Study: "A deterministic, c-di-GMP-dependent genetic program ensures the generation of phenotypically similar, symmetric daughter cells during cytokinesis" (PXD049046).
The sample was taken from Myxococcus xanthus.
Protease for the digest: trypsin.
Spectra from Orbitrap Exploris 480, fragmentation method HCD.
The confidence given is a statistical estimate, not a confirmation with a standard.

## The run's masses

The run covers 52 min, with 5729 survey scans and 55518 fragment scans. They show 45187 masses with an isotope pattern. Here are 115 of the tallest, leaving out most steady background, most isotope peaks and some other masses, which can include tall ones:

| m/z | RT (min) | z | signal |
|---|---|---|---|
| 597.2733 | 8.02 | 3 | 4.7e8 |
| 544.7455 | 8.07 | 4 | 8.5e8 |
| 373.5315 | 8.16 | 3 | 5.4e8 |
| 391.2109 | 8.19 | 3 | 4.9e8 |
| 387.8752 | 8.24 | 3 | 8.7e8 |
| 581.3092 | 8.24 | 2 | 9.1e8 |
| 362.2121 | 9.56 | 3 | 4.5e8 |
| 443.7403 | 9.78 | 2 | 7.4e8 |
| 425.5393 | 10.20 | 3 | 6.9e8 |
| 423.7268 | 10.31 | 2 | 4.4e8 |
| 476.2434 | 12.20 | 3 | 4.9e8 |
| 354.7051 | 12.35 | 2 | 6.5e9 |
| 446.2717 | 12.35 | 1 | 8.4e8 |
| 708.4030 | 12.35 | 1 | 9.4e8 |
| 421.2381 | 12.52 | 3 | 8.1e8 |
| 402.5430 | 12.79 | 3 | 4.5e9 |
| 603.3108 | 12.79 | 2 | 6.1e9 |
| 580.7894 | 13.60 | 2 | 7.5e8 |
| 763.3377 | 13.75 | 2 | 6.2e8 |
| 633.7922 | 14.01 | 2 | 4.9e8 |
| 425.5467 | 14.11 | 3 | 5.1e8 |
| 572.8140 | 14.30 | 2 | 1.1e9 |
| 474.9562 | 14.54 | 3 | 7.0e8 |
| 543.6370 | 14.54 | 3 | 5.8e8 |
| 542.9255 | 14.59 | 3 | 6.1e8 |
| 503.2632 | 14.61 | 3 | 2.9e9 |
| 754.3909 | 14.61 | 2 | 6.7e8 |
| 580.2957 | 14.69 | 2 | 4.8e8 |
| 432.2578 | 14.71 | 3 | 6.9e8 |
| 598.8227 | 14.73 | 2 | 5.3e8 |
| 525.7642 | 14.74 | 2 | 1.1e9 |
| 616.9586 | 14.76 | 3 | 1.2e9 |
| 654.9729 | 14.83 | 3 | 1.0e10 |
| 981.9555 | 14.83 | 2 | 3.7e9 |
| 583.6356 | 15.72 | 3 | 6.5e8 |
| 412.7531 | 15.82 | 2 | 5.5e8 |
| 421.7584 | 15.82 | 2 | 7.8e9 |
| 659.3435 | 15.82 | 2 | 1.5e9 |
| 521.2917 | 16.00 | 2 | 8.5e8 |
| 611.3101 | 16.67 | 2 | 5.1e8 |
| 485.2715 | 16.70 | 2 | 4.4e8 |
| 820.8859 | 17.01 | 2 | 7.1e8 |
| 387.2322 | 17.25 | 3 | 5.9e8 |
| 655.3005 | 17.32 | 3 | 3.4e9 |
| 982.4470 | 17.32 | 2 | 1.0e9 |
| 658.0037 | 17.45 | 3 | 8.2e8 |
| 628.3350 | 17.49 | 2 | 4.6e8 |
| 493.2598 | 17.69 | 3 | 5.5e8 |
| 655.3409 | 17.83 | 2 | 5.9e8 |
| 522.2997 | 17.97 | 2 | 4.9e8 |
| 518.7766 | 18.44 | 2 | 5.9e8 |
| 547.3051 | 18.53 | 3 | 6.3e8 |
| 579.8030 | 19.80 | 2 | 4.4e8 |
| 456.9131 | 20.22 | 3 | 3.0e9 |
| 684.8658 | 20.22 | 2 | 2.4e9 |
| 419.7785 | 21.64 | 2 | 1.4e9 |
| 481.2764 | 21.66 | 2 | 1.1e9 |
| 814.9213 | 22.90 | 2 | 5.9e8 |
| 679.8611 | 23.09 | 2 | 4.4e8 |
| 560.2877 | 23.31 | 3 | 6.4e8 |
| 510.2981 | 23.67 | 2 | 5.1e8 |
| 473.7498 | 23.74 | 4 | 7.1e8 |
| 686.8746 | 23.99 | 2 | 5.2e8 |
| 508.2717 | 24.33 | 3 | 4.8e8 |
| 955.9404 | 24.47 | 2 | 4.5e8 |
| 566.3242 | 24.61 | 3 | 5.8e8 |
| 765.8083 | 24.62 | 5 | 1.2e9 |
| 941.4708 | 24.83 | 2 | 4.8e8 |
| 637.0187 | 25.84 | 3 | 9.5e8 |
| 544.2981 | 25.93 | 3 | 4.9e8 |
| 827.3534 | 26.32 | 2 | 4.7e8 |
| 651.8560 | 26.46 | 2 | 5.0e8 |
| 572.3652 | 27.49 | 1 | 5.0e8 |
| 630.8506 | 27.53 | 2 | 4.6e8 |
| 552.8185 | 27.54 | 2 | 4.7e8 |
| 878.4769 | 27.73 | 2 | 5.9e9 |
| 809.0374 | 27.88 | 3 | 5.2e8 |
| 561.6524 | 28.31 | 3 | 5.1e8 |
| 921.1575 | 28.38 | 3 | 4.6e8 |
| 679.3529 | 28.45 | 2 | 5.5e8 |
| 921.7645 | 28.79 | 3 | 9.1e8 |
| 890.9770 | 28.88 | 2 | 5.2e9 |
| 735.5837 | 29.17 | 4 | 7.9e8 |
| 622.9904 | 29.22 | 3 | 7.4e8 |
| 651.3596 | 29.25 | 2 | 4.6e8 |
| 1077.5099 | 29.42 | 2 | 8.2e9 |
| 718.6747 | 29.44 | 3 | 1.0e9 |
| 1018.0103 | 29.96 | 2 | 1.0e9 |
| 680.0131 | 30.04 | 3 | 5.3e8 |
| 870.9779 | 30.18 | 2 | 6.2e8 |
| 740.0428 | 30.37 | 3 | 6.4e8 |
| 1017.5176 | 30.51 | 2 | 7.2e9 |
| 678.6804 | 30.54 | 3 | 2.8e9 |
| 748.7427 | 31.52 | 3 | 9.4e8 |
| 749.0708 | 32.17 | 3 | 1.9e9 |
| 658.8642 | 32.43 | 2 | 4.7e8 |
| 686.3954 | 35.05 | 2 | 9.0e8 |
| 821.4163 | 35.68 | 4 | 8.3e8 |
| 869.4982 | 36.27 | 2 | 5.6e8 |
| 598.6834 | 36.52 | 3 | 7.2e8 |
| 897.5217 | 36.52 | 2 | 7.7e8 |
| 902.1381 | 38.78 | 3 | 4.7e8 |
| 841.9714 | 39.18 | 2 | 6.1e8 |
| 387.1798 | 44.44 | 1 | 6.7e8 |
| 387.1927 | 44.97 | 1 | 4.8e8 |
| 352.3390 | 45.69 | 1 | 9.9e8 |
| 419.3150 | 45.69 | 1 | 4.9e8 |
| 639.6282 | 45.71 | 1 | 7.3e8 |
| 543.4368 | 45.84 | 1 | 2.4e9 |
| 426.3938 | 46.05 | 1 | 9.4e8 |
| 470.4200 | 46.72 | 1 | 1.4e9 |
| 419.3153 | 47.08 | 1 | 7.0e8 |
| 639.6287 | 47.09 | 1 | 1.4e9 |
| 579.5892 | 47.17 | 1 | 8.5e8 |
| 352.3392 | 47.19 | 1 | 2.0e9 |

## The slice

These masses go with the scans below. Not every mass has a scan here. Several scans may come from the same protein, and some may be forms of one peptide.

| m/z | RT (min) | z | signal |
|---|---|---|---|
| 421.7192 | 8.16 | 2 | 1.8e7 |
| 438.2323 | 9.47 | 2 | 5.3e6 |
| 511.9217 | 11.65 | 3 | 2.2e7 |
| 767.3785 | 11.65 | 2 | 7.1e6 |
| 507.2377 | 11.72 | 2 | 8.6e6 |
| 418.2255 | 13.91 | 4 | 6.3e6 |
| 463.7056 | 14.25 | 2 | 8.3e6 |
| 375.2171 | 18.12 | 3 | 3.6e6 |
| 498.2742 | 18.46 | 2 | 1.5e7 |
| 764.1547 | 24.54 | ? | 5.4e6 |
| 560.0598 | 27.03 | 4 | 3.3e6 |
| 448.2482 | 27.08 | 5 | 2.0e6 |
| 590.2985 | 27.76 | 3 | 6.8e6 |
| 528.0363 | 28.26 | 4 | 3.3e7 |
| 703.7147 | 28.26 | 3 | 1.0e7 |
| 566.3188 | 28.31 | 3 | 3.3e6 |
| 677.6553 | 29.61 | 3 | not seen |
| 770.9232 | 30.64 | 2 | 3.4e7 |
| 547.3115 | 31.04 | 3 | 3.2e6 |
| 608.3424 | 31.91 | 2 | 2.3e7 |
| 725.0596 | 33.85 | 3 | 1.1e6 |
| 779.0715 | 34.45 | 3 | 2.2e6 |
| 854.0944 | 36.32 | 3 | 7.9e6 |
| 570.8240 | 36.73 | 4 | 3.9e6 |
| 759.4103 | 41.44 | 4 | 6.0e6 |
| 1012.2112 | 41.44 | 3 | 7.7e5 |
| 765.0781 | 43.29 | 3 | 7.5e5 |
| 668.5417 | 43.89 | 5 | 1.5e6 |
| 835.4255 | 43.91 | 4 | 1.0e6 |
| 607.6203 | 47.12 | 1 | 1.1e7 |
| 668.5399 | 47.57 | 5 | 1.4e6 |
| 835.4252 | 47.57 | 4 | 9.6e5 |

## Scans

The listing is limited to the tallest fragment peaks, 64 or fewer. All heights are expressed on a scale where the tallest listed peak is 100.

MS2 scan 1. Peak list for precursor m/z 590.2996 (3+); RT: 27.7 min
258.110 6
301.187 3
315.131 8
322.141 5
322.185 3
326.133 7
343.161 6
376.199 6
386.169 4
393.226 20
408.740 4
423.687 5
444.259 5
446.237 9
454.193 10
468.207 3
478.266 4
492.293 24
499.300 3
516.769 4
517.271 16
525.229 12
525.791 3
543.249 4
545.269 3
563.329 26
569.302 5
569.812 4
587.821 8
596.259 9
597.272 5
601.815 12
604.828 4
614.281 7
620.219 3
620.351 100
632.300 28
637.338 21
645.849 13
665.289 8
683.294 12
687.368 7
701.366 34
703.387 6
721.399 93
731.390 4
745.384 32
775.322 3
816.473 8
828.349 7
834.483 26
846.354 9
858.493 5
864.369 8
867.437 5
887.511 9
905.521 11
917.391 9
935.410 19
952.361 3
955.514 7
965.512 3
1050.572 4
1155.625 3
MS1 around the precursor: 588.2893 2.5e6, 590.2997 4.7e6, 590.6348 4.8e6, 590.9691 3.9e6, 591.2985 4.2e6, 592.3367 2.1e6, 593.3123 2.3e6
Match: EVDQAASYALTGAVFAR
Confidence: 0.99
Other contenders: none in contention
Ions assigned: 393.226 [y3+], 492.293 [y4+], 563.329 [y5+], 620.351 [y6+], 721.399 [y7+], 834.483 [y8+], 905.521 [y9+], 1155.625 [y11+], 614.281 [b6+], 864.369 [b8+], 935.410 [b9+], 376.199 [y3-NH3+], 703.387 [y7-H2O+], 816.473 [y8-H2O+], 408.740 [y8-H2O++], 887.511 [y9-H2O+], 444.259 [y9-H2O++], 1050.572 [y10-H2O+], 525.791 [y10-H2O++], 569.302 [y11-H2O++], 604.828 [y12-H2O++], 326.133 [b3-H2O+], 454.193 [b4-H2O+], 525.229 [b5-H2O+], 683.294 [b7-H2O+], 917.391 [b9-H2O+], 315.131 [int. DQA], 322.141 [int. ASY], 343.161 [int. VDQ], 386.169 [int. DQAA]
Likely co-fragmented peptide: GLATAVSHHGTGLAQPLLDAAEAR, charge 4, m/z 589.81; its peaks: 446.237 [y4+], 517.271 [y5+], 632.300 [y6+], 745.384 [y7+], 955.514 [y9+]

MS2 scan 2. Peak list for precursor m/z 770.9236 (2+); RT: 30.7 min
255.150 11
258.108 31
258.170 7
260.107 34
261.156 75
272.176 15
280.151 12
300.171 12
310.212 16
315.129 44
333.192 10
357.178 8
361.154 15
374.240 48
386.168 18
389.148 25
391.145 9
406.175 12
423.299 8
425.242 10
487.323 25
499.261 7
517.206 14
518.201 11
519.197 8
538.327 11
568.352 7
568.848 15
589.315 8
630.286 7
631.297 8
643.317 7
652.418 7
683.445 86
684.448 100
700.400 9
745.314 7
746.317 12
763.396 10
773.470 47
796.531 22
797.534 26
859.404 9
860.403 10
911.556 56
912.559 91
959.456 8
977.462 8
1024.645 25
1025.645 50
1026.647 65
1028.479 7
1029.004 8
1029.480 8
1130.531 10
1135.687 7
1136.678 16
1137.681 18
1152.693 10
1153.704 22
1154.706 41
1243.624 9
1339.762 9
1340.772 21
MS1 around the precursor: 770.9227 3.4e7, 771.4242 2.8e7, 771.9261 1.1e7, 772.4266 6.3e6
Match: MAGEQIDIPVIIGGK
Confidence: 0.99
Other contenders: none in contention
Ions assigned: 261.156 [y3+], 374.240 [y4+], 487.323 [y5+], 683.445 [y7+], 796.531 [y8+], 911.556 [y9+], 1024.645 [y10+], 1152.693 [y11+], 260.107 [b3+], 389.148 [b4+], 517.206 [b5+], 630.286 [b6+], 745.314 [b7+], 361.154 [a4+], 258.108 [int. AGE], 310.212 [int. IPV], 315.129 [int. GEQ], 357.178 [int. QID], 386.168 [int. AGEQ], 423.299 [int. IPVI], 425.242 [int. DIPV]

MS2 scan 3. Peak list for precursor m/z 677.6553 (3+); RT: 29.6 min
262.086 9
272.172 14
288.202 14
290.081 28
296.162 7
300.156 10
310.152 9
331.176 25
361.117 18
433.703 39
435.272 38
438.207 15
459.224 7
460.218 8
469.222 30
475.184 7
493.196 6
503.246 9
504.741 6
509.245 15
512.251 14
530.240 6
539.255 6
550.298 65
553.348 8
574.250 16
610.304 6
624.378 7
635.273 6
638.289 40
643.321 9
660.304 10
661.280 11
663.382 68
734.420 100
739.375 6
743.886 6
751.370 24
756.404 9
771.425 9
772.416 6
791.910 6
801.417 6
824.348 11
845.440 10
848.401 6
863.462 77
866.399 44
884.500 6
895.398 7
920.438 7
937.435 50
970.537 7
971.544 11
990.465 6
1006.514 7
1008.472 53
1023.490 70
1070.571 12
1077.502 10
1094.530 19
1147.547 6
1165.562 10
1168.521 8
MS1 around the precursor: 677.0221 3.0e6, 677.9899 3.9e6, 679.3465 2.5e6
Match: TAHQAEIDAAC[Carbamidomethyl]EAIDFIR
Confidence: 0.99
Other contenders: none in contention
Ions assigned: 288.202 [y2+], 435.272 [y3+], 550.298 [y4+], 663.382 [y5+], 734.420 [y6+], 863.462 [y7+], 1023.490 [y8+], 512.251 [y8++], 1094.530 [y9+], 1165.562 [y10+], 310.152 [b3+], 438.207 [b4+], 509.245 [b5+], 638.289 [b6+], 751.370 [b7+], 866.399 [b8+], 433.703 [b8++], 937.435 [b9+], 469.222 [b9++], 1008.472 [b10+], 504.741 [b10++], 503.246 [y8-H2O++], 1077.502 [y9-NH3+], 539.255 [y9-NH3++], 1147.547 [y10-H2O+], 460.218 [b9-H2O++], 990.465 [b10-H2O+], 262.086 [int. C[Carbamidomethyl]E-CO], 290.081 [int. C[Carbamidomethyl]E], 300.156 [int. IDA], 361.117 [int. AC[Carbamidomethyl]E]

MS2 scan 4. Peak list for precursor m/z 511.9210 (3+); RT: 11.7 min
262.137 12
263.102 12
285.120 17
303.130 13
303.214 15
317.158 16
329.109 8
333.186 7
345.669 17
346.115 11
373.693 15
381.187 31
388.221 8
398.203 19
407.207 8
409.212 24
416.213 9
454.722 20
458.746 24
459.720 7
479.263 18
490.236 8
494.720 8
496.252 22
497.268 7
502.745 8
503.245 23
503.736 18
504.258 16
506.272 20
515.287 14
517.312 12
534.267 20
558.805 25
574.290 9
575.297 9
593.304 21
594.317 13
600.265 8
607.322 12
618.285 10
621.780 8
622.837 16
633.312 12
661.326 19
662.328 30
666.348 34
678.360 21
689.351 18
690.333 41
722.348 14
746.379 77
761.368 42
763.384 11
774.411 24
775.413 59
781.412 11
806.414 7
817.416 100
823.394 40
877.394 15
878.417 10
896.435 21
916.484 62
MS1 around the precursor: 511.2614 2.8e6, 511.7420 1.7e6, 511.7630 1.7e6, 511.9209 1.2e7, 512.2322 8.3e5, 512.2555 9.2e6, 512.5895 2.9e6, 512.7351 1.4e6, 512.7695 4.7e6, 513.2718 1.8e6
Match: SDSGASIVAGGDVDRK
Confidence: 0.99
Other contenders: none in contention
Ions assigned: 303.214 [y2+], 517.312 [y4+], 689.351 [y6+], 746.379 [y7+], 373.693 [y7++], 817.416 [y8+], 409.212 [y8++], 916.484 [y9+], 458.746 [y9++], 515.287 [y10++], 558.805 [y11++], 594.317 [y12++], 622.837 [y13++], 666.348 [y14++], 329.109 [b4-H2O+], 600.265 [b7-H2O+], 303.130 [int. SGAS]
Likely co-fragmented peptide: NFAGHYSAR, charge 2, m/z 511.74; its peaks: 333.186 [y3+], 496.252 [y4+], 633.312 [y5+], 690.333 [y6+], 761.368 [y7+]

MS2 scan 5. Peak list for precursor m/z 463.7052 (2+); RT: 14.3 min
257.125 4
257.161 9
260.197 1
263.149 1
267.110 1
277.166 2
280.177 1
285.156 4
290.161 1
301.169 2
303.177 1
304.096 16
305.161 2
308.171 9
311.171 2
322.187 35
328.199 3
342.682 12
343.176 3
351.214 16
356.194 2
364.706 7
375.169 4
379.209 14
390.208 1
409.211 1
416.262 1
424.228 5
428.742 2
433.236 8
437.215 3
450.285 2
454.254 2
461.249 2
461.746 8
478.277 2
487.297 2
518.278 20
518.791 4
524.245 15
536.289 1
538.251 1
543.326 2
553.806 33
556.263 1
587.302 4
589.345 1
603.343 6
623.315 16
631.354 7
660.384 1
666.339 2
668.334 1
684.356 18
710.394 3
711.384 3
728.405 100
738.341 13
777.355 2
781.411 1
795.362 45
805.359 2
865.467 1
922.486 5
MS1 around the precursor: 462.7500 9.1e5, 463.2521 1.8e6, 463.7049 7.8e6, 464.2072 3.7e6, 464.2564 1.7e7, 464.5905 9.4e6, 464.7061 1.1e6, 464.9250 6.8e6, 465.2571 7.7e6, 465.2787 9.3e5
Match: MGDVSDFR
Confidence: 0.99
Other contenders: none in contention
Ions assigned: 322.187 [y2+], 437.215 [y3+], 524.245 [y4+], 623.315 [y5+], 738.341 [y6+], 795.362 [y7+], 304.096 [b3+], 305.161 [y2-NH3+], 777.355 [y7-H2O+]
Likely co-fragmented peptide: GGAVALGHPIGASGAR, charge 3, m/z 464.26; its peaks: 285.156 [b4+], 303.177 [y3+], 356.194 [b5+], 390.208 [y4+], 461.249 [y5+], 631.354 [y7+], 728.405 [y8+], 865.467 [y9+], 922.486 [y10+]

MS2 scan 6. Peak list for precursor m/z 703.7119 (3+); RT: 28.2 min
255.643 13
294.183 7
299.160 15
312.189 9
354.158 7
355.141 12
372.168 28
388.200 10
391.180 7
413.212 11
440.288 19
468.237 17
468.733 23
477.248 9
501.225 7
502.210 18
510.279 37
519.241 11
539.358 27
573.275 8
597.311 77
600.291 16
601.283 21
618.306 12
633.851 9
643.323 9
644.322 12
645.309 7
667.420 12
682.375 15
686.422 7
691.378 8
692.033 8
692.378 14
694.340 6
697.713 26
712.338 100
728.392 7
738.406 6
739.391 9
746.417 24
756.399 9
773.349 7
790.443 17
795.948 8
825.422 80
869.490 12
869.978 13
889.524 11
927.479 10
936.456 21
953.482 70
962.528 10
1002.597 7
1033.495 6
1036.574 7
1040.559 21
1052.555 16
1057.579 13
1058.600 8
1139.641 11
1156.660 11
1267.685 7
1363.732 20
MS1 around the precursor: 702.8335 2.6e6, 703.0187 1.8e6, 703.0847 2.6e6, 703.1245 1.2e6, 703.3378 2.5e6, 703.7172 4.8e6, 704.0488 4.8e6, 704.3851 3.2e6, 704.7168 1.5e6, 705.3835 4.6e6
Match: QGWFVKPTLVQLDSPTHR
Confidence: 0.99
Other contenders: none in contention
Ions assigned: 510.279 [y4+], 255.643 [y4++], 597.311 [y5+], 299.160 [y5++], 712.338 [y6+], 825.422 [y7+], 413.212 [y7++], 953.482 [y8+], 477.248 [y8++], 1052.555 [y9+], 633.851 [y11++], 1363.732 [y12+], 682.375 [y12++], 746.417 [y13++], 795.948 [y14++], 869.490 [y15++], 962.528 [y16++], 372.168 [b3+], 519.241 [b4+], 618.306 [b5+], 1057.579 [b9+], 1156.660 [b10+], 694.340 [y6-H2O+], 936.456 [y8-NH3+], 468.237 [y8-H2O++], 468.733 [y8-NH3++], 354.158 [b3-H2O+], 355.141 [b3-NH3+], 501.225 [b4-H2O+], 502.210 [b4-NH3+], 600.291 [b5-H2O+], 601.283 [b5-NH3+], 728.392 [b6-H2O+], 927.479 [b8-NH3+], 1040.559 [b9-NH3+], 1139.641 [b10-NH3+], 1267.685 [b11-NH3+], 697.713 [prec-H2O+++], 391.180 [int. GWF], 440.288 [int. KPTL]

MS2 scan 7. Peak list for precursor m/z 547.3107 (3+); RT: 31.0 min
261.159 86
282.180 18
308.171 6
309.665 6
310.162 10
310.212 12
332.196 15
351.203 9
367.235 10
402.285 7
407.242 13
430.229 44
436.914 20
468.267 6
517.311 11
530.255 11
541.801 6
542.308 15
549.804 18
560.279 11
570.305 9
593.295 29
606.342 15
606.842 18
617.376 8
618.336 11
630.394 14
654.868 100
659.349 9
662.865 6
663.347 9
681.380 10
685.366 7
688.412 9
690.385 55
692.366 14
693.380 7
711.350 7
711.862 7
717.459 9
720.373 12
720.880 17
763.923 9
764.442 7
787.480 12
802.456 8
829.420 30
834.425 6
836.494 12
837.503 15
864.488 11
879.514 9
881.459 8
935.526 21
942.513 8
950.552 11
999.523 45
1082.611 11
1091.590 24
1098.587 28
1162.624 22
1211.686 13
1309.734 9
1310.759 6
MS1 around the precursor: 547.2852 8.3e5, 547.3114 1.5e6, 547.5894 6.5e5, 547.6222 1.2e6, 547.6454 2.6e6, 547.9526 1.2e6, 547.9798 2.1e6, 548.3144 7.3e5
Match: IFAPLVGLHVYPDAK
Confidence: 0.99
Other contenders: none in contention
Ions assigned: 430.229 [y4+], 593.295 [y5+], 692.366 [y6+], 829.420 [y7+], 942.513 [y8+], 999.523 [y9+], 1098.587 [y10+], 549.804 [y10++], 1211.686 [y11+], 606.342 [y11++], 654.868 [y12++], 436.914 [y12+++], 690.385 [y13++], 763.923 [y14++], 261.159 [b2+], 332.196 [b3+], 681.380 [y13-H2O++], 282.180 [int. APL], 308.171 [int. GLH], 310.212 [int. PLV], 367.235 [int. PLVG], 407.242 [int. VGLH], 617.376 [int. PLVGLH], 606.842 [y11++ M+1]

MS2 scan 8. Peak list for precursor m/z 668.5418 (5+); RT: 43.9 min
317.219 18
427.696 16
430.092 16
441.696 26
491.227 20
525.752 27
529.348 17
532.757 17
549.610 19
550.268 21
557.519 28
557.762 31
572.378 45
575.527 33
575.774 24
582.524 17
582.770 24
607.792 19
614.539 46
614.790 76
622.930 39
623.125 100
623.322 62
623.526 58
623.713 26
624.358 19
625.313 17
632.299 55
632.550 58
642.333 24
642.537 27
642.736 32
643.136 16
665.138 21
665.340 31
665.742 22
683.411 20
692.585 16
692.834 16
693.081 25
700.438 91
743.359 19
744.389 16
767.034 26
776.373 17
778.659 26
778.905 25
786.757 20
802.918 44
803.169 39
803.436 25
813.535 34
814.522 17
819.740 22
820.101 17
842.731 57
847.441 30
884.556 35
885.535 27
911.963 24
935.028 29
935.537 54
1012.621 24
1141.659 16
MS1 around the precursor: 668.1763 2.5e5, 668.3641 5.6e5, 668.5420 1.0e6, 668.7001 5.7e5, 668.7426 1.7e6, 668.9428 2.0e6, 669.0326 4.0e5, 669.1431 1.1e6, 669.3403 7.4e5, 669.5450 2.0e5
Match: MPHNHQHVLATLHEADASHAEQAIQAALAVK
Confidence: 0.90
Other contenders: none in contention
Ions assigned: 317.219 [y3+], 572.378 [y6+], 700.438 [y7+], 813.535 [y8+], 884.556 [y9+], 1012.621 [y10+], 1141.659 [y11+], 847.441 [y17++], 911.963 [y18++], 786.757 [y23+++], 642.333 [y30^5], 441.696 [b7++], 491.227 [b8++], 776.373 [b21+++], 842.731 [b23+++], 683.411 [y7-NH3+], 802.918 [y16-H2O++], 665.138 [prec-NH3^5], 642.537 [y30^5 M+1], 642.736 [y30^5 M+2], 665.340 [prec-NH3^5 M+1]

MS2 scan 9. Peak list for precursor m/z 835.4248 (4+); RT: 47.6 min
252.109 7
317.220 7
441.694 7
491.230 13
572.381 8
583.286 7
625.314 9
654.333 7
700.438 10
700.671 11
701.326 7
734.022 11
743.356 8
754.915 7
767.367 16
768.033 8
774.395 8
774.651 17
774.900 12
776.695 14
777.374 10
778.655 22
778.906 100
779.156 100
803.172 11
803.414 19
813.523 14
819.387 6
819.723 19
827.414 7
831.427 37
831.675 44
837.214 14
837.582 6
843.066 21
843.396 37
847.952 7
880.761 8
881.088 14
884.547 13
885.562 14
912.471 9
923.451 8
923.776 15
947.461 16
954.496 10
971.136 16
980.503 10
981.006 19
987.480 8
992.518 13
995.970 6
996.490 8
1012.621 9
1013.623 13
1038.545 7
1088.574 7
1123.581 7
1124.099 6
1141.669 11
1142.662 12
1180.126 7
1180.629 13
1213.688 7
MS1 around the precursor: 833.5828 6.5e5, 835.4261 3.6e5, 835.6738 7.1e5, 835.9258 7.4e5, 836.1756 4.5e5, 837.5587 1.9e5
The same neutral mass as scan 8, in a different charge state, but 4 min later. Recurring here: scan 8's b7++, b8++, y3+, y6+, y7+, y8+, y10+ and y11+.
Match: MPHNHQHVLATLHEADASHAEQAIQAALAVK
Confidence: 0.90
Other contenders: none in contention
Ions assigned: 317.220 [y3+], 572.381 [y6+], 700.438 [y7+], 813.523 [y8+], 1012.621 [y10+], 1141.669 [y11+], 980.503 [y19++], 441.694 [b7++], 491.230 [b8++], 583.286 [b10++], 803.414 [y16-NH3++], 981.006 [y19++ M+1]

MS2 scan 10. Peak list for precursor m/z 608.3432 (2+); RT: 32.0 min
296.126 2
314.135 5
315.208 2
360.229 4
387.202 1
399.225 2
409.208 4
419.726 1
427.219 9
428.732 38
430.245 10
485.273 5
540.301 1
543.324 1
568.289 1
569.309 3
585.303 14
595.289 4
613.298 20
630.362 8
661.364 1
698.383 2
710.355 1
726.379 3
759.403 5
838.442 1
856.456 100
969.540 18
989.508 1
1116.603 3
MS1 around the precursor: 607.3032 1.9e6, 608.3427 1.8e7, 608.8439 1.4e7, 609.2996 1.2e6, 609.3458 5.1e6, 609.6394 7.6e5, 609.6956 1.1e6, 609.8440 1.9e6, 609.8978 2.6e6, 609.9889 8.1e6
Match: VFIPESLWPK
Confidence: 0.99
Other contenders: none in contention
Ions assigned: 430.245 [y3+], 543.324 [y4+], 630.362 [y5+], 759.403 [y6+], 856.456 [y7+], 428.732 [y7++], 969.540 [y8+], 485.273 [y8++], 1116.603 [y9+], 360.229 [b3+], 838.442 [y7-H2O+], 419.726 [y7-H2O++], 296.126 [int. PES-H2O], 314.135 [int. PES], 387.202 [int. SLW], 427.219 [int. IPES], 613.298 [int. PESLW], 710.355 [int. PESLWP]

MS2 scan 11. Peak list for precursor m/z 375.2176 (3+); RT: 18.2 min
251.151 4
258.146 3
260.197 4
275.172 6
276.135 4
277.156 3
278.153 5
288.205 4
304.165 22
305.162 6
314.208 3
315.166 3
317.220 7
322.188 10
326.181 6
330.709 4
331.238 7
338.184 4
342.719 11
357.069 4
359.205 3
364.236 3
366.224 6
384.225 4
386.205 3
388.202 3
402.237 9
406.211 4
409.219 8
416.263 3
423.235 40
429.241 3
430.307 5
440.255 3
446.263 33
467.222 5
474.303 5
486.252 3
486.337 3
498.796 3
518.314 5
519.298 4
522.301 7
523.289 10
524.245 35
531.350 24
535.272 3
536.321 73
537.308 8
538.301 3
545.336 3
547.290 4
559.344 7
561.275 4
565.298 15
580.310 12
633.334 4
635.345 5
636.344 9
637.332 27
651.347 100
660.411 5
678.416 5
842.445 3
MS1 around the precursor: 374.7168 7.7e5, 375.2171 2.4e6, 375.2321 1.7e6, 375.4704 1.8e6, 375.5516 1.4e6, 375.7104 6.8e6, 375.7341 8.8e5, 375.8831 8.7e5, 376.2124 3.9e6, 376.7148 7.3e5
Match: KVSSYIDLAK
Confidence: 0.90
Other contenders: none in contention
Ions assigned: 331.238 [y3+], 446.263 [y4+], 559.344 [y5+], 402.237 [b4+], 565.298 [b5+], 314.208 [y3-NH3+], 429.241 [y4-NH3+], 384.225 [b4-H2O+], 547.290 [b5-H2O+], 388.202 [b7-H2O++], 537.308 [a5+]

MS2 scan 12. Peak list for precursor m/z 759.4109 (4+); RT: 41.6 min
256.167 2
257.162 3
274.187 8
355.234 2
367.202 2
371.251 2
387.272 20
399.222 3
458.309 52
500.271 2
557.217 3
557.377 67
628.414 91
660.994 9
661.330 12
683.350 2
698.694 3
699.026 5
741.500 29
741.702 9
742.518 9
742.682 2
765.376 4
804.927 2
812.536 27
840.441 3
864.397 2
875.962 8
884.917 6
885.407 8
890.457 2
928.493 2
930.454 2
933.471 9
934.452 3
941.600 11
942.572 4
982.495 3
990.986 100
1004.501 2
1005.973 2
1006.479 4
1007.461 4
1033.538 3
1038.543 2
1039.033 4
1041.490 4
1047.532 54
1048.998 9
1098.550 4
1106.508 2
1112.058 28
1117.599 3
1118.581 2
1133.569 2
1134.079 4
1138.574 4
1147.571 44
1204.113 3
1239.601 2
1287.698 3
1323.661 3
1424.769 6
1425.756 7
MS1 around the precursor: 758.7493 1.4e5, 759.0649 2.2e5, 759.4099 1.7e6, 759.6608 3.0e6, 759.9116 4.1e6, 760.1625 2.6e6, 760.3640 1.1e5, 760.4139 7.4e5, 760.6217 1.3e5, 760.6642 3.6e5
Match: IVGETGGKDFIVAHPSAADDLEALAVAIVR
Confidence: 0.99
Other contenders: none in contention
Ions assigned: 274.187 [y2+], 387.272 [y3+], 458.309 [y4+], 557.377 [y5+], 628.414 [y6+], 741.500 [y7+], 371.251 [y7++], 812.536 [y8+], 399.222 [b4+], 500.271 [b5+], 1004.501 [b10+], 1117.599 [b11+], 1287.698 [b13+], 1424.769 [b14+], 804.927 [b16++], 840.441 [b17++], 875.962 [b18++], 933.471 [b19++], 990.986 [b20++], 660.994 [b20+++], 1047.532 [b21++], 698.694 [b21+++], 1112.058 [b22++], 741.702 [b22+++], 1147.571 [b23++], 765.376 [b23+++], 1204.113 [b24++], 257.162 [y2-NH3+], 1138.574 [b23-H2O++], 256.167 [int. ALA], 355.234 [int. ALAV], 557.217 [int. PSAADD], 661.330 [b20+++ M+1], 699.026 [b21+++ M+1]

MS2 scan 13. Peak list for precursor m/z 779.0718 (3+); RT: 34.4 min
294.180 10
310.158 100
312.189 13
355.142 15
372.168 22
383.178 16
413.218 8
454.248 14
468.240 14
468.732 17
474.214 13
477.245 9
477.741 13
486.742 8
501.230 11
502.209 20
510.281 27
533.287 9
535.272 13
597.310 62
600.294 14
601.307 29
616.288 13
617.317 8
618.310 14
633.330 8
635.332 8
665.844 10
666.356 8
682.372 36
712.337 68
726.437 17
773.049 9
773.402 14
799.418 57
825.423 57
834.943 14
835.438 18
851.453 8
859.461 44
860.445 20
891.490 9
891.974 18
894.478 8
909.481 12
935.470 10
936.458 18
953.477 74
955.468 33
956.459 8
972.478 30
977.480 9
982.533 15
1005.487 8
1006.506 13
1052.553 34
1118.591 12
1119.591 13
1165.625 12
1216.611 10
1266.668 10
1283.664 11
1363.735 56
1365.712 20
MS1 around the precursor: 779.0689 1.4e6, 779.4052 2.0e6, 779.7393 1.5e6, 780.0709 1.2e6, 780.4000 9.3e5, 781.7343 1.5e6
Compared with scan 6, the neutral mass is about 226.08 Da heavier. Recurring here: that scan's y5+, y6+, y7+, y8+, y8++, y9+, y12+ and y12++. Shifted by that mass, divided by the ion's charge: that scan's b9+ to 1283.664, y13++ to 859.461, y15++ to 982.533.
Match: QGWFVK[Biotin]PTLVQLDSPTHR
Confidence: 0.90
Other contenders: none in contention
Ions assigned: 510.281 [y4+], 597.310 [y5+], 712.337 [y6+], 825.423 [y7+], 953.477 [y8+], 477.245 [y8++], 1052.553 [y9+], 1165.625 [y10+], 1266.668 [y11+], 1363.735 [y12+], 682.372 [y12++], 859.461 [y13++], 982.533 [y15++], 372.168 [b3+], 618.310 [b5+], 972.478 [b6+], 486.742 [b6++], 535.272 [b7++], 1283.664 [b9+], 935.470 [y8-H2O+], 936.458 [y8-NH3+], 468.240 [y8-H2O++], 468.732 [y8-NH3++], 355.142 [b3-NH3+], 501.230 [b4-H2O+], 502.209 [b4-NH3+], 600.294 [b5-H2O+], 477.741 [b6-H2O++], 633.330 [b9-H2O++], 1365.712 [b10-NH3+], 773.402 [prec-NH3+++], 454.248 [int. VK[Biotin]]

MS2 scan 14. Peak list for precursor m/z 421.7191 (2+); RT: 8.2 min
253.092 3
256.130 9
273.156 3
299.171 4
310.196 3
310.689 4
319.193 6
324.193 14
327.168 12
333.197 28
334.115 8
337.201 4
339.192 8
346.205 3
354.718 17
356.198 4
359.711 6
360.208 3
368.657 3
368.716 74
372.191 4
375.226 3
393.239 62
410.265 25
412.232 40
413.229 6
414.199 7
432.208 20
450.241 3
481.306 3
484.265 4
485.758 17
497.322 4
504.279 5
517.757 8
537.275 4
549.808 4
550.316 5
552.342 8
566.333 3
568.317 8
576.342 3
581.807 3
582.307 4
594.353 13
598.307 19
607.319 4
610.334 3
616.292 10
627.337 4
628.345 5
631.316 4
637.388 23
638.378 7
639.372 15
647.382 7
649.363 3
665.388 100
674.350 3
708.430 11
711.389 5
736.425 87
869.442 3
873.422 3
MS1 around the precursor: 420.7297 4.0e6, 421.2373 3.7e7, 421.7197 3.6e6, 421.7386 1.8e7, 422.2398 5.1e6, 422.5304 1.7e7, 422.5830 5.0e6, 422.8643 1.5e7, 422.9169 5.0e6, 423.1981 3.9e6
Match: MINAHTR
Confidence: 0.90
Other contenders: none in contention
Ions assigned: 413.229 [y3+], 484.265 [y4+], 598.307 [y5+], 711.389 [y6+], 356.198 [y6++]

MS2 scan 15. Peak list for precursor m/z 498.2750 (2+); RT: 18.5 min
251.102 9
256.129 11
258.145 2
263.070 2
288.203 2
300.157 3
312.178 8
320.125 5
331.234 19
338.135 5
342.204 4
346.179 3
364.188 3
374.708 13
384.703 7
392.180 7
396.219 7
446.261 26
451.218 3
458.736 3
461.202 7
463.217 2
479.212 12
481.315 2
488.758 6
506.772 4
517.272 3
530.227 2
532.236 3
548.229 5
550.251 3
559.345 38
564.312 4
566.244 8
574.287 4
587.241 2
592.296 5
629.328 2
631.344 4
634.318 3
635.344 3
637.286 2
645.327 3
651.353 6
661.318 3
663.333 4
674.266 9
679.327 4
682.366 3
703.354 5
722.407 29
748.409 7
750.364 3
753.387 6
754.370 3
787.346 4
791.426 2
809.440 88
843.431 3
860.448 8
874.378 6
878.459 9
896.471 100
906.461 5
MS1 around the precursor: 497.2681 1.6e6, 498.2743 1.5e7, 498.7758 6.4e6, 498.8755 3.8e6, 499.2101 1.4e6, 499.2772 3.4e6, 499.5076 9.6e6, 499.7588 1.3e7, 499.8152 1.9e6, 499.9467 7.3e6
Against scan 11, the neutral mass is about 128.10 Da lighter. Shared peaks include that scan's y3+, y4+ and y5+.
Match: VSSYIDLAK
Confidence: 0.99
Other contenders: none in contention
Ions assigned: 331.234 [y3+], 446.261 [y4+], 559.345 [y5+], 722.407 [y6+], 809.440 [y7+], 896.471 [y8+], 791.426 [y7-H2O+], 396.219 [y7-H2O++], 878.459 [y8-H2O+], 256.129 [b3-H2O+], 251.102 [int. SY], 300.157 [int. DLA], 320.125 [int. SSY-H2O], 338.135 [int. SSY], 342.204 [int. IDL], 346.179 [int. SYI-H2O], 364.188 [int. SYI], 392.180 [int. YID], 451.218 [int. SSYI], 479.212 [int. SYID]

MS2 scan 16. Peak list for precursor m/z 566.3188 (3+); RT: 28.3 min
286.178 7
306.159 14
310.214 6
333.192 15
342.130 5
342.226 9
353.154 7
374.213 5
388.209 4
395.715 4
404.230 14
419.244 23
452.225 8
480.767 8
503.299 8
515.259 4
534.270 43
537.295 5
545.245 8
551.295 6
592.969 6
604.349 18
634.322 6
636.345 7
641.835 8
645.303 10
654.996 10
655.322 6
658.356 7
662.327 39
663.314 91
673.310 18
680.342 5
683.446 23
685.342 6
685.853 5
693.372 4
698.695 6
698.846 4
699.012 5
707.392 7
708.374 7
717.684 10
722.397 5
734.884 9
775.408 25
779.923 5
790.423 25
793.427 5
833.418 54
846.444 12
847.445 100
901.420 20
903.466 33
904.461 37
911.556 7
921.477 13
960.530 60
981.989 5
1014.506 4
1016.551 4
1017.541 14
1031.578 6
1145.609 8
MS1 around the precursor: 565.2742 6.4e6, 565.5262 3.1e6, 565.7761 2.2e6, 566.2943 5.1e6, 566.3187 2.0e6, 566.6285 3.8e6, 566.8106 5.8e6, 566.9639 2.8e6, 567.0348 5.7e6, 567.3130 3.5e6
Relative to scan 2, this peptide measures about 156.10 Da heavier. Shared peaks include scan 2's y7+ and y9+. Shifted by that mass: that scan's b4+ to 545.245 (b5+ here), b5+ to 673.310 (b6+ here), b7+ to 901.420 (b8+ here).
Match: RMAGEQIDIPVIIGGK
Confidence: 0.90
Other contenders: none in contention
Ions assigned: 683.446 [y7+], 342.226 [y7++], 911.556 [y9+], 545.245 [b5+], 673.310 [b6+], 901.420 [b8+], 1014.506 [b9+]
Likely co-fragmented peptide: EVVSHQLAGIEDLMR, charge 3, m/z 566.29; its peaks: 306.159 [y2+], 419.244 [y3+], 534.270 [y4+], 663.314 [y5+], 833.418 [y7+], 904.461 [y8+], 921.477 [b9+], 1017.541 [y9+]

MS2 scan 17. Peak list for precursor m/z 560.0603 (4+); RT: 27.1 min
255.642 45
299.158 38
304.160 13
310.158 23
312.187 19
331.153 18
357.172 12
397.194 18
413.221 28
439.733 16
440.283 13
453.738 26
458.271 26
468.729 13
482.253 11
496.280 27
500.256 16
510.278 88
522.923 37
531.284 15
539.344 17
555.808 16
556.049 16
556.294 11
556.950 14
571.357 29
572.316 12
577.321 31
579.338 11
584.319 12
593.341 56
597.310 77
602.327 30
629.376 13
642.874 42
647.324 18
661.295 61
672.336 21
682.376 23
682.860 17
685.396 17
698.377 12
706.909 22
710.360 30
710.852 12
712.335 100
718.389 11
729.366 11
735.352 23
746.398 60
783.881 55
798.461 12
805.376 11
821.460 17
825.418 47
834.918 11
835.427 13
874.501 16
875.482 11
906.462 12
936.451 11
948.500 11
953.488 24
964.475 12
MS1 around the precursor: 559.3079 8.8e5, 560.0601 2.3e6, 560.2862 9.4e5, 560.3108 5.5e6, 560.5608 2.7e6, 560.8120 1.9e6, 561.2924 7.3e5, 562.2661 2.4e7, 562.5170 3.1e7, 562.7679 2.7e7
Relative to scan 6, the neutral mass is about 128.10 Da heavier. Shared peaks include scan 6's y4+, y4++, y5+, y5++, y6+, y7+, y8+ and y12++. Shifted by that mass: scan 6's b3+ to 500.256 (b4+ here), b4+ to 647.324 (b5+ here), b5+ to 746.398 (b6+ here).
Match: KQGWFVKPTLVQLDSPTHR
Confidence: 0.99
Other contenders: none in contention
Ions assigned: 413.221 [y3+], 510.278 [y4+], 255.642 [y4++], 597.310 [y5+], 299.158 [y5++], 712.335 [y6+], 825.418 [y7+], 953.488 [y8+], 682.376 [y12++], 500.256 [b4+], 647.324 [b5+], 746.398 [b6+], 874.501 [b7+], 593.341 [b10++], 642.874 [b11++], 706.909 [b12++], 936.451 [y8-NH3+], 468.729 [y8-NH3++], 482.253 [b4-H2O+], 729.366 [b6-NH3+], 555.808 [prec-NH3++++], 440.283 [int. KPTL]

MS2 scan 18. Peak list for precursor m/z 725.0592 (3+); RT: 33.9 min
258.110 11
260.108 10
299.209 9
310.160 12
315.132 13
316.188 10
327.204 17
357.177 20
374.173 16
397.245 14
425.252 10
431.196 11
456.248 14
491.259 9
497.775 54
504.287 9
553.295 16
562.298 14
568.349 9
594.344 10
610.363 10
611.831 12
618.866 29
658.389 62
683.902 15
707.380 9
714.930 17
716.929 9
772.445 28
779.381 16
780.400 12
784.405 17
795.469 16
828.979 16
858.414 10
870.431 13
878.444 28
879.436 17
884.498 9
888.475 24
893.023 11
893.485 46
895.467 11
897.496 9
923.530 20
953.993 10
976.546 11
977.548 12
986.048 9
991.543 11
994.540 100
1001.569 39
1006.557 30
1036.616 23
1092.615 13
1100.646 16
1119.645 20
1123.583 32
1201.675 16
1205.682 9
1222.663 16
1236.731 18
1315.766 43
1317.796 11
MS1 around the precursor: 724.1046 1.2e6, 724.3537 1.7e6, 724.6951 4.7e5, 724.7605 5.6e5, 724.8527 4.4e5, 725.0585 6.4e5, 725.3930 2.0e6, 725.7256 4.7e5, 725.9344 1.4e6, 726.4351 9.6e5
Against scan 2, this peptide measures about 632.32 Da heavier. The peaks in common include scan 2's b3+. Moved by the same mass: that scan's y3+ to 893.485 (y6+ here), y4+ to 1006.557 (y7+ here), y5+ to 1119.645 (y8+ here), y7+ to 1315.766 (y10+ here).
Match: MAGEQIDIPVIIGGK[Biotin]HIR
Confidence: 0.80
Other contenders: none in contention
Ions assigned: 893.485 [y6+], 1006.557 [y7+], 1119.645 [y8+], 1315.766 [y10+], 658.389 [y10++], 714.930 [y11++], 772.445 [y12++], 828.979 [y13++], 893.023 [y14++], 986.048 [y16++], 260.108 [b3+], 858.414 [b8+], 1201.675 [y9-NH3+], 884.498 [y14-NH3++], 977.548 [y16-NH3++], 258.110 [int. AGE], 315.132 [int. GEQ], 357.177 [int. QID]

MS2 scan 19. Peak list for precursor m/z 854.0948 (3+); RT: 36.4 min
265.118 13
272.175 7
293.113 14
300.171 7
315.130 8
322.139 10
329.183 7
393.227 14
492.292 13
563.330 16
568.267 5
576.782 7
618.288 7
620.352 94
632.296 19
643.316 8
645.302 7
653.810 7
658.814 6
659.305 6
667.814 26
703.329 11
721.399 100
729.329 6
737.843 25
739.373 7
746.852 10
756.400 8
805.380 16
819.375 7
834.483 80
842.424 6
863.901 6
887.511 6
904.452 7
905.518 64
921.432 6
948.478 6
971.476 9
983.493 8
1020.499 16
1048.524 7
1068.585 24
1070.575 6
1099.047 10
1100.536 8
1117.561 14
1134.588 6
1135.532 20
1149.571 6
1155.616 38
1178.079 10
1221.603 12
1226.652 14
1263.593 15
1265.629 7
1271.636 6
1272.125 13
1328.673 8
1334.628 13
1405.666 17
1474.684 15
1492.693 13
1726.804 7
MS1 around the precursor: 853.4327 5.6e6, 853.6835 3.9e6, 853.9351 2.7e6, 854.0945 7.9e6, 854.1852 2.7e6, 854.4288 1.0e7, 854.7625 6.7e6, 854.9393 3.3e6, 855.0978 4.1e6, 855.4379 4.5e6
Against scan 1, the neutral mass is about 791.39 Da heavier. Recurring here: that scan's y3+, y4+, y5+, y6+, y7+, y8+, y9+ and y11+. Moved by the same mass: that scan's b6+ to 1405.666 (b12+ here), b9+ to 1726.804 (b15+ here).
Match: YEETLREVDQAASYALTGAVFAR
Confidence: 0.99
Other contenders: none in contention
Ions assigned: 393.227 [y3+], 492.292 [y4+], 563.330 [y5+], 620.352 [y6+], 721.399 [y7+], 834.483 [y8+], 905.518 [y9+], 1068.585 [y10+], 1155.616 [y11+], 1226.652 [y12+], 1134.588 [y21++], 293.113 [b2+], 921.432 [b7+], 1020.499 [b8+], 1135.532 [b9+], 568.267 [b9++], 1263.593 [b10+], 632.296 [b10++], 1334.628 [b11+], 667.814 [b11++], 1405.666 [b12+], 703.329 [b12++], 1492.693 [b13+], 746.852 [b13++], 1726.804 [b15+], 863.901 [b15++], 887.511 [y9-H2O+], 658.814 [b11-H2O++], 659.305 [b11-NH3++], 1474.684 [b13-H2O+], 737.843 [b13-H2O++], 819.375 [b14-H2O++], 265.118 [a2+], 315.130 [int. DQA], 322.139 [int. ASY], 329.183 [int. TGAV]

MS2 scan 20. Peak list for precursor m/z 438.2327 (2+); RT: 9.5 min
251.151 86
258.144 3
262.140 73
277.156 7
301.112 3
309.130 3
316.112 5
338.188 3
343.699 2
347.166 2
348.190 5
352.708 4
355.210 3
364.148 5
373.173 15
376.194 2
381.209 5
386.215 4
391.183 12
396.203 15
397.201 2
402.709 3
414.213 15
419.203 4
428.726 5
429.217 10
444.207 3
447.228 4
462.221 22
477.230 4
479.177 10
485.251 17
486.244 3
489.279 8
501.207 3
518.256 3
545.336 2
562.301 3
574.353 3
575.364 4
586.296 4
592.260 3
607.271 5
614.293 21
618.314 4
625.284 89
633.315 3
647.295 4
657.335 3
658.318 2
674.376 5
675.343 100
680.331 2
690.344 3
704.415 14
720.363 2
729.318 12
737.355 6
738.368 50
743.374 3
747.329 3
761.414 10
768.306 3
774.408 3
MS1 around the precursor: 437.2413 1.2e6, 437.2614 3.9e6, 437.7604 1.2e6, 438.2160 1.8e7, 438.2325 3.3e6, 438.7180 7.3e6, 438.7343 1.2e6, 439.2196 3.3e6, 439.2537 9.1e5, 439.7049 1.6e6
Match: TVGENISR
Confidence: 0.95
Other contenders: none in contention
Ions assigned: 489.279 [y4+], 618.314 [y5+], 675.343 [y6+], 774.408 [y7+], 258.144 [b3+], 657.335 [y6-H2O+], 658.318 [y6-NH3+]
Likely co-fragmented peptide: HIYAEDK, charge 2, m/z 438.22; its peaks: 251.151 [b2+], 262.140 [y2+], 391.183 [y3+], 414.213 [b3+], 462.221 [y4+], 485.251 [b4+], 614.293 [b5+], 625.284 [y5+], 729.318 [b6+], 738.368 [y6+]

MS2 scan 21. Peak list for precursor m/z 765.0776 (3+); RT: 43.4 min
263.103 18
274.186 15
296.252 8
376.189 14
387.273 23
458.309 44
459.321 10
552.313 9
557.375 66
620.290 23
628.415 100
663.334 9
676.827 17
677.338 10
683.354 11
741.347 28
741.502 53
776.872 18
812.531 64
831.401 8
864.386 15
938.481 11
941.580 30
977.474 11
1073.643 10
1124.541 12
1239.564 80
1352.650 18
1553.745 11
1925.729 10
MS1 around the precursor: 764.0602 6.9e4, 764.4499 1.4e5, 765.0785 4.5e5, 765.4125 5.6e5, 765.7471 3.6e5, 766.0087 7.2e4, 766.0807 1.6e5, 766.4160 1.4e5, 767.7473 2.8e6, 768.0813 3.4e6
Against scan 12, this peptide measures about 741.40 Da lighter. The peaks in common include scan 12's y2+, y3+, y4+, y5+, y6+, y7+ and y8+. Moved by the same mass, divided by the ion's charge: scan 12's b10+ to 263.103 (b2+ here), b11+ to 376.189 (b3+ here), b14+ to 683.354 (b6+ here), b20++ to 620.290 (b12++ here), b21++ to 676.827 (b13++ here).
Match: DFIVAHPSAADDLEALAVAIVR
Confidence: 0.99
Other contenders: none in contention
Ions assigned: 274.186 [y2+], 387.273 [y3+], 458.309 [y4+], 557.375 [y5+], 628.415 [y6+], 741.502 [y7+], 812.531 [y8+], 941.580 [y9+], 263.103 [b2+], 376.189 [b3+], 683.354 [b6+], 938.481 [b9+], 1124.541 [b11+], 1239.564 [b12+], 620.290 [b12++], 1352.650 [b13+], 676.827 [b13++], 741.347 [b14++], 776.872 [b15++]

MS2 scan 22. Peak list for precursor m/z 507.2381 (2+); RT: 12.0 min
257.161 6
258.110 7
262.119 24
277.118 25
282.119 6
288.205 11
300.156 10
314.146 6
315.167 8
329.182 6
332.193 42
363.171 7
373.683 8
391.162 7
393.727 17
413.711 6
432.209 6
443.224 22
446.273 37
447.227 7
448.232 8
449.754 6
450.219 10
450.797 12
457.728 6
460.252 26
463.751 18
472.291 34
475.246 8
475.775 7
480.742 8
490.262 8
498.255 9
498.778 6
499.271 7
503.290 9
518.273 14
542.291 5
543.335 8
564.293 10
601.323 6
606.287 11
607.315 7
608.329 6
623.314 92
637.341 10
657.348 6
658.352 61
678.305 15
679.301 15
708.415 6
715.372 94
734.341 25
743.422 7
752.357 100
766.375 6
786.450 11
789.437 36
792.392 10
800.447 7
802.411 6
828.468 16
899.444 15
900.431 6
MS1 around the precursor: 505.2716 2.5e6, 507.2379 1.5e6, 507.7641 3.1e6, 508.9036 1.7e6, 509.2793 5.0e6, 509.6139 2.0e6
Match: GGFEYQGQK
Confidence: 0.99
Other contenders: none in contention
Ions assigned: 332.193 [y3+], 460.252 [y4+], 623.314 [y5+], 752.357 [y6+], 450.219 [y7++], 262.119 [b3+], 391.162 [b4+], 257.161 [y2-H2O+], 315.167 [y3-NH3+], 443.224 [y4-NH3+], 606.287 [y5-NH3+], 734.341 [y6-H2O+], 314.146 [int. QGQ]

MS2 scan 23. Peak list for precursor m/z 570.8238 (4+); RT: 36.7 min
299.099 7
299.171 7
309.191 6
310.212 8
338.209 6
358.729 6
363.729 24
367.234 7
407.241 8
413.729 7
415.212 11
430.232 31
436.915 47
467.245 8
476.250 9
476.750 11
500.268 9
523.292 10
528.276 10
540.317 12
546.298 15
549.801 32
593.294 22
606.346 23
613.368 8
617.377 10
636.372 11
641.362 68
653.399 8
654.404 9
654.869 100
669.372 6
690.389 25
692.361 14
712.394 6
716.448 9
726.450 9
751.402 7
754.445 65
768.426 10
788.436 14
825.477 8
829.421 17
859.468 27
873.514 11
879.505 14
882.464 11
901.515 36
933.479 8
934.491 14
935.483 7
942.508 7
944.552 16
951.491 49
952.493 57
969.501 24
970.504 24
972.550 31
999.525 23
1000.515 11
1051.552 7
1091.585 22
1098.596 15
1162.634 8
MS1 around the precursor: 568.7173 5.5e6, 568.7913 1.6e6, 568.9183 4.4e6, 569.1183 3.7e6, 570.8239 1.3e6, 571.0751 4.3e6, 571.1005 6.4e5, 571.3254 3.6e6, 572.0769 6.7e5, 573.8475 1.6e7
Against scan 7, the neutral mass is about 640.36 Da heavier. Recurring here: that scan's y8+, y9+, y10+, y10++, y11++, y12++, y12+++ and y13++. Shifted by that mass: scan 7's b2+ to 901.515 (b7+ here), b3+ to 972.550 (b8+ here).
Match: ILREEIFAPLVGLHVYPDAK
Confidence: 0.99
Other contenders: none in contention
Ions assigned: 430.232 [y4+], 593.294 [y5+], 692.361 [y6+], 829.421 [y7+], 415.212 [y7++], 942.508 [y8+], 999.525 [y9+], 500.268 [y9++], 1098.596 [y10+], 549.801 [y10++], 606.346 [y11++], 654.869 [y12++], 436.915 [y12+++], 690.389 [y13++], 641.362 [b5+], 754.445 [b6+], 901.515 [b7+], 972.550 [b8+], 613.368 [a5+], 726.450 [a6+], 873.514 [a7+], 944.552 [a8+], 310.212 [int. PLV], 367.234 [int. PLVG], 407.241 [int. VGLH], 528.276 [int. LREE], 617.377 [int. PLVGLH]

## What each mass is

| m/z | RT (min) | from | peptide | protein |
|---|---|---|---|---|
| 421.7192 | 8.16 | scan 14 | MINAHTR | pruA |
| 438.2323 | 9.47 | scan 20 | TVGENISR | pruA |
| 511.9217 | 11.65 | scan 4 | SDSGASIVAGGDVDRK | pruA |
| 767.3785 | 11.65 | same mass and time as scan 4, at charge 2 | SDSGASIVAGGDVDRK | pruA |
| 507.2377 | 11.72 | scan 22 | GGFEYQGQK | pruA |
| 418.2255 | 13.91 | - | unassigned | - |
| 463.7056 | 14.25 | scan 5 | MGDVSDFR | pruA |
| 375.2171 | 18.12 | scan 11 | KVSSYIDLAK | pruA |
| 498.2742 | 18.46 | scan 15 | VSSYIDLAK | pruA |
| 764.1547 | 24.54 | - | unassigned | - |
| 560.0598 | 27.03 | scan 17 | KQGWFVKPTLVQLDSPTHR | pruA |
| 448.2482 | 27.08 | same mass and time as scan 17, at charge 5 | KQGWFVKPTLVQLDSPTHR | pruA |
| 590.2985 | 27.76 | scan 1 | EVDQAASYALTGAVFAR | pruA |
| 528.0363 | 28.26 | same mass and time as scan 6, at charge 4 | QGWFVKPTLVQLDSPTHR | pruA |
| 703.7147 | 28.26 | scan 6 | QGWFVKPTLVQLDSPTHR | pruA |
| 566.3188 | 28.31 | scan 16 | RMAGEQIDIPVIIGGK | pruA |
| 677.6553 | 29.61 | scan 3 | TAHQAEIDAAC[Carbamidomethyl]EAIDFIR | pruA |
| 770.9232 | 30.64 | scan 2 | MAGEQIDIPVIIGGK | pruA |
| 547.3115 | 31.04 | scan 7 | IFAPLVGLHVYPDAK | pruA |
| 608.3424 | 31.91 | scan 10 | VFIPESLWPK | pruA |
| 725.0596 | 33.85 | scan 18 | MAGEQIDIPVIIGGK[Biotin]HIR (uncertain) | pruA, if the peptide is right |
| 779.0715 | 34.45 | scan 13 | QGWFVK[Biotin]PTLVQLDSPTHR | pruA |
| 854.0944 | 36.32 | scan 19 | YEETLREVDQAASYALTGAVFAR | pruA |
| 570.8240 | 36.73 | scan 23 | ILREEIFAPLVGLHVYPDAK | pruA |
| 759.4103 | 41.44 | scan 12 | IVGETGGKDFIVAHPSAADDLEALAVAIVR | pruA |
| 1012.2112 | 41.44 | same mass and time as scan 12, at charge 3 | IVGETGGKDFIVAHPSAADDLEALAVAIVR | pruA |
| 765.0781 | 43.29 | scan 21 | DFIVAHPSAADDLEALAVAIVR | pruA |
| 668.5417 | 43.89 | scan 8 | MPHNHQHVLATLHEADASHAEQAIQAALAVK | pruA |
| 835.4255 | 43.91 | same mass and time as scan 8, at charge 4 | MPHNHQHVLATLHEADASHAEQAIQAALAVK | pruA |
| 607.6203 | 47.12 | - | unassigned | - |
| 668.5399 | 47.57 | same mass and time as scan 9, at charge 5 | MPHNHQHVLATLHEADASHAEQAIQAALAVK | pruA |
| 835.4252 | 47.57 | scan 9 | MPHNHQHVLATLHEADASHAEQAIQAALAVK | pruA |

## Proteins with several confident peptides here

- Scans 1, 2, 3, 4, 5, 6, 7, 8, 9, 10, 11, 12, 13, 14, 15, 16, 17, 19, 20, 21, 22 and 23: 20 peptides of L-glutamate gamma-semialdehyde dehydrogenase (pruA, Q1CZZ5). These scans cover residues 1-7, 35-50, 62-92, 133-150, 276-283, 290-328, 335-344, 358-365 and 379-465 of its 551 residues. Scan 18 may belong here too.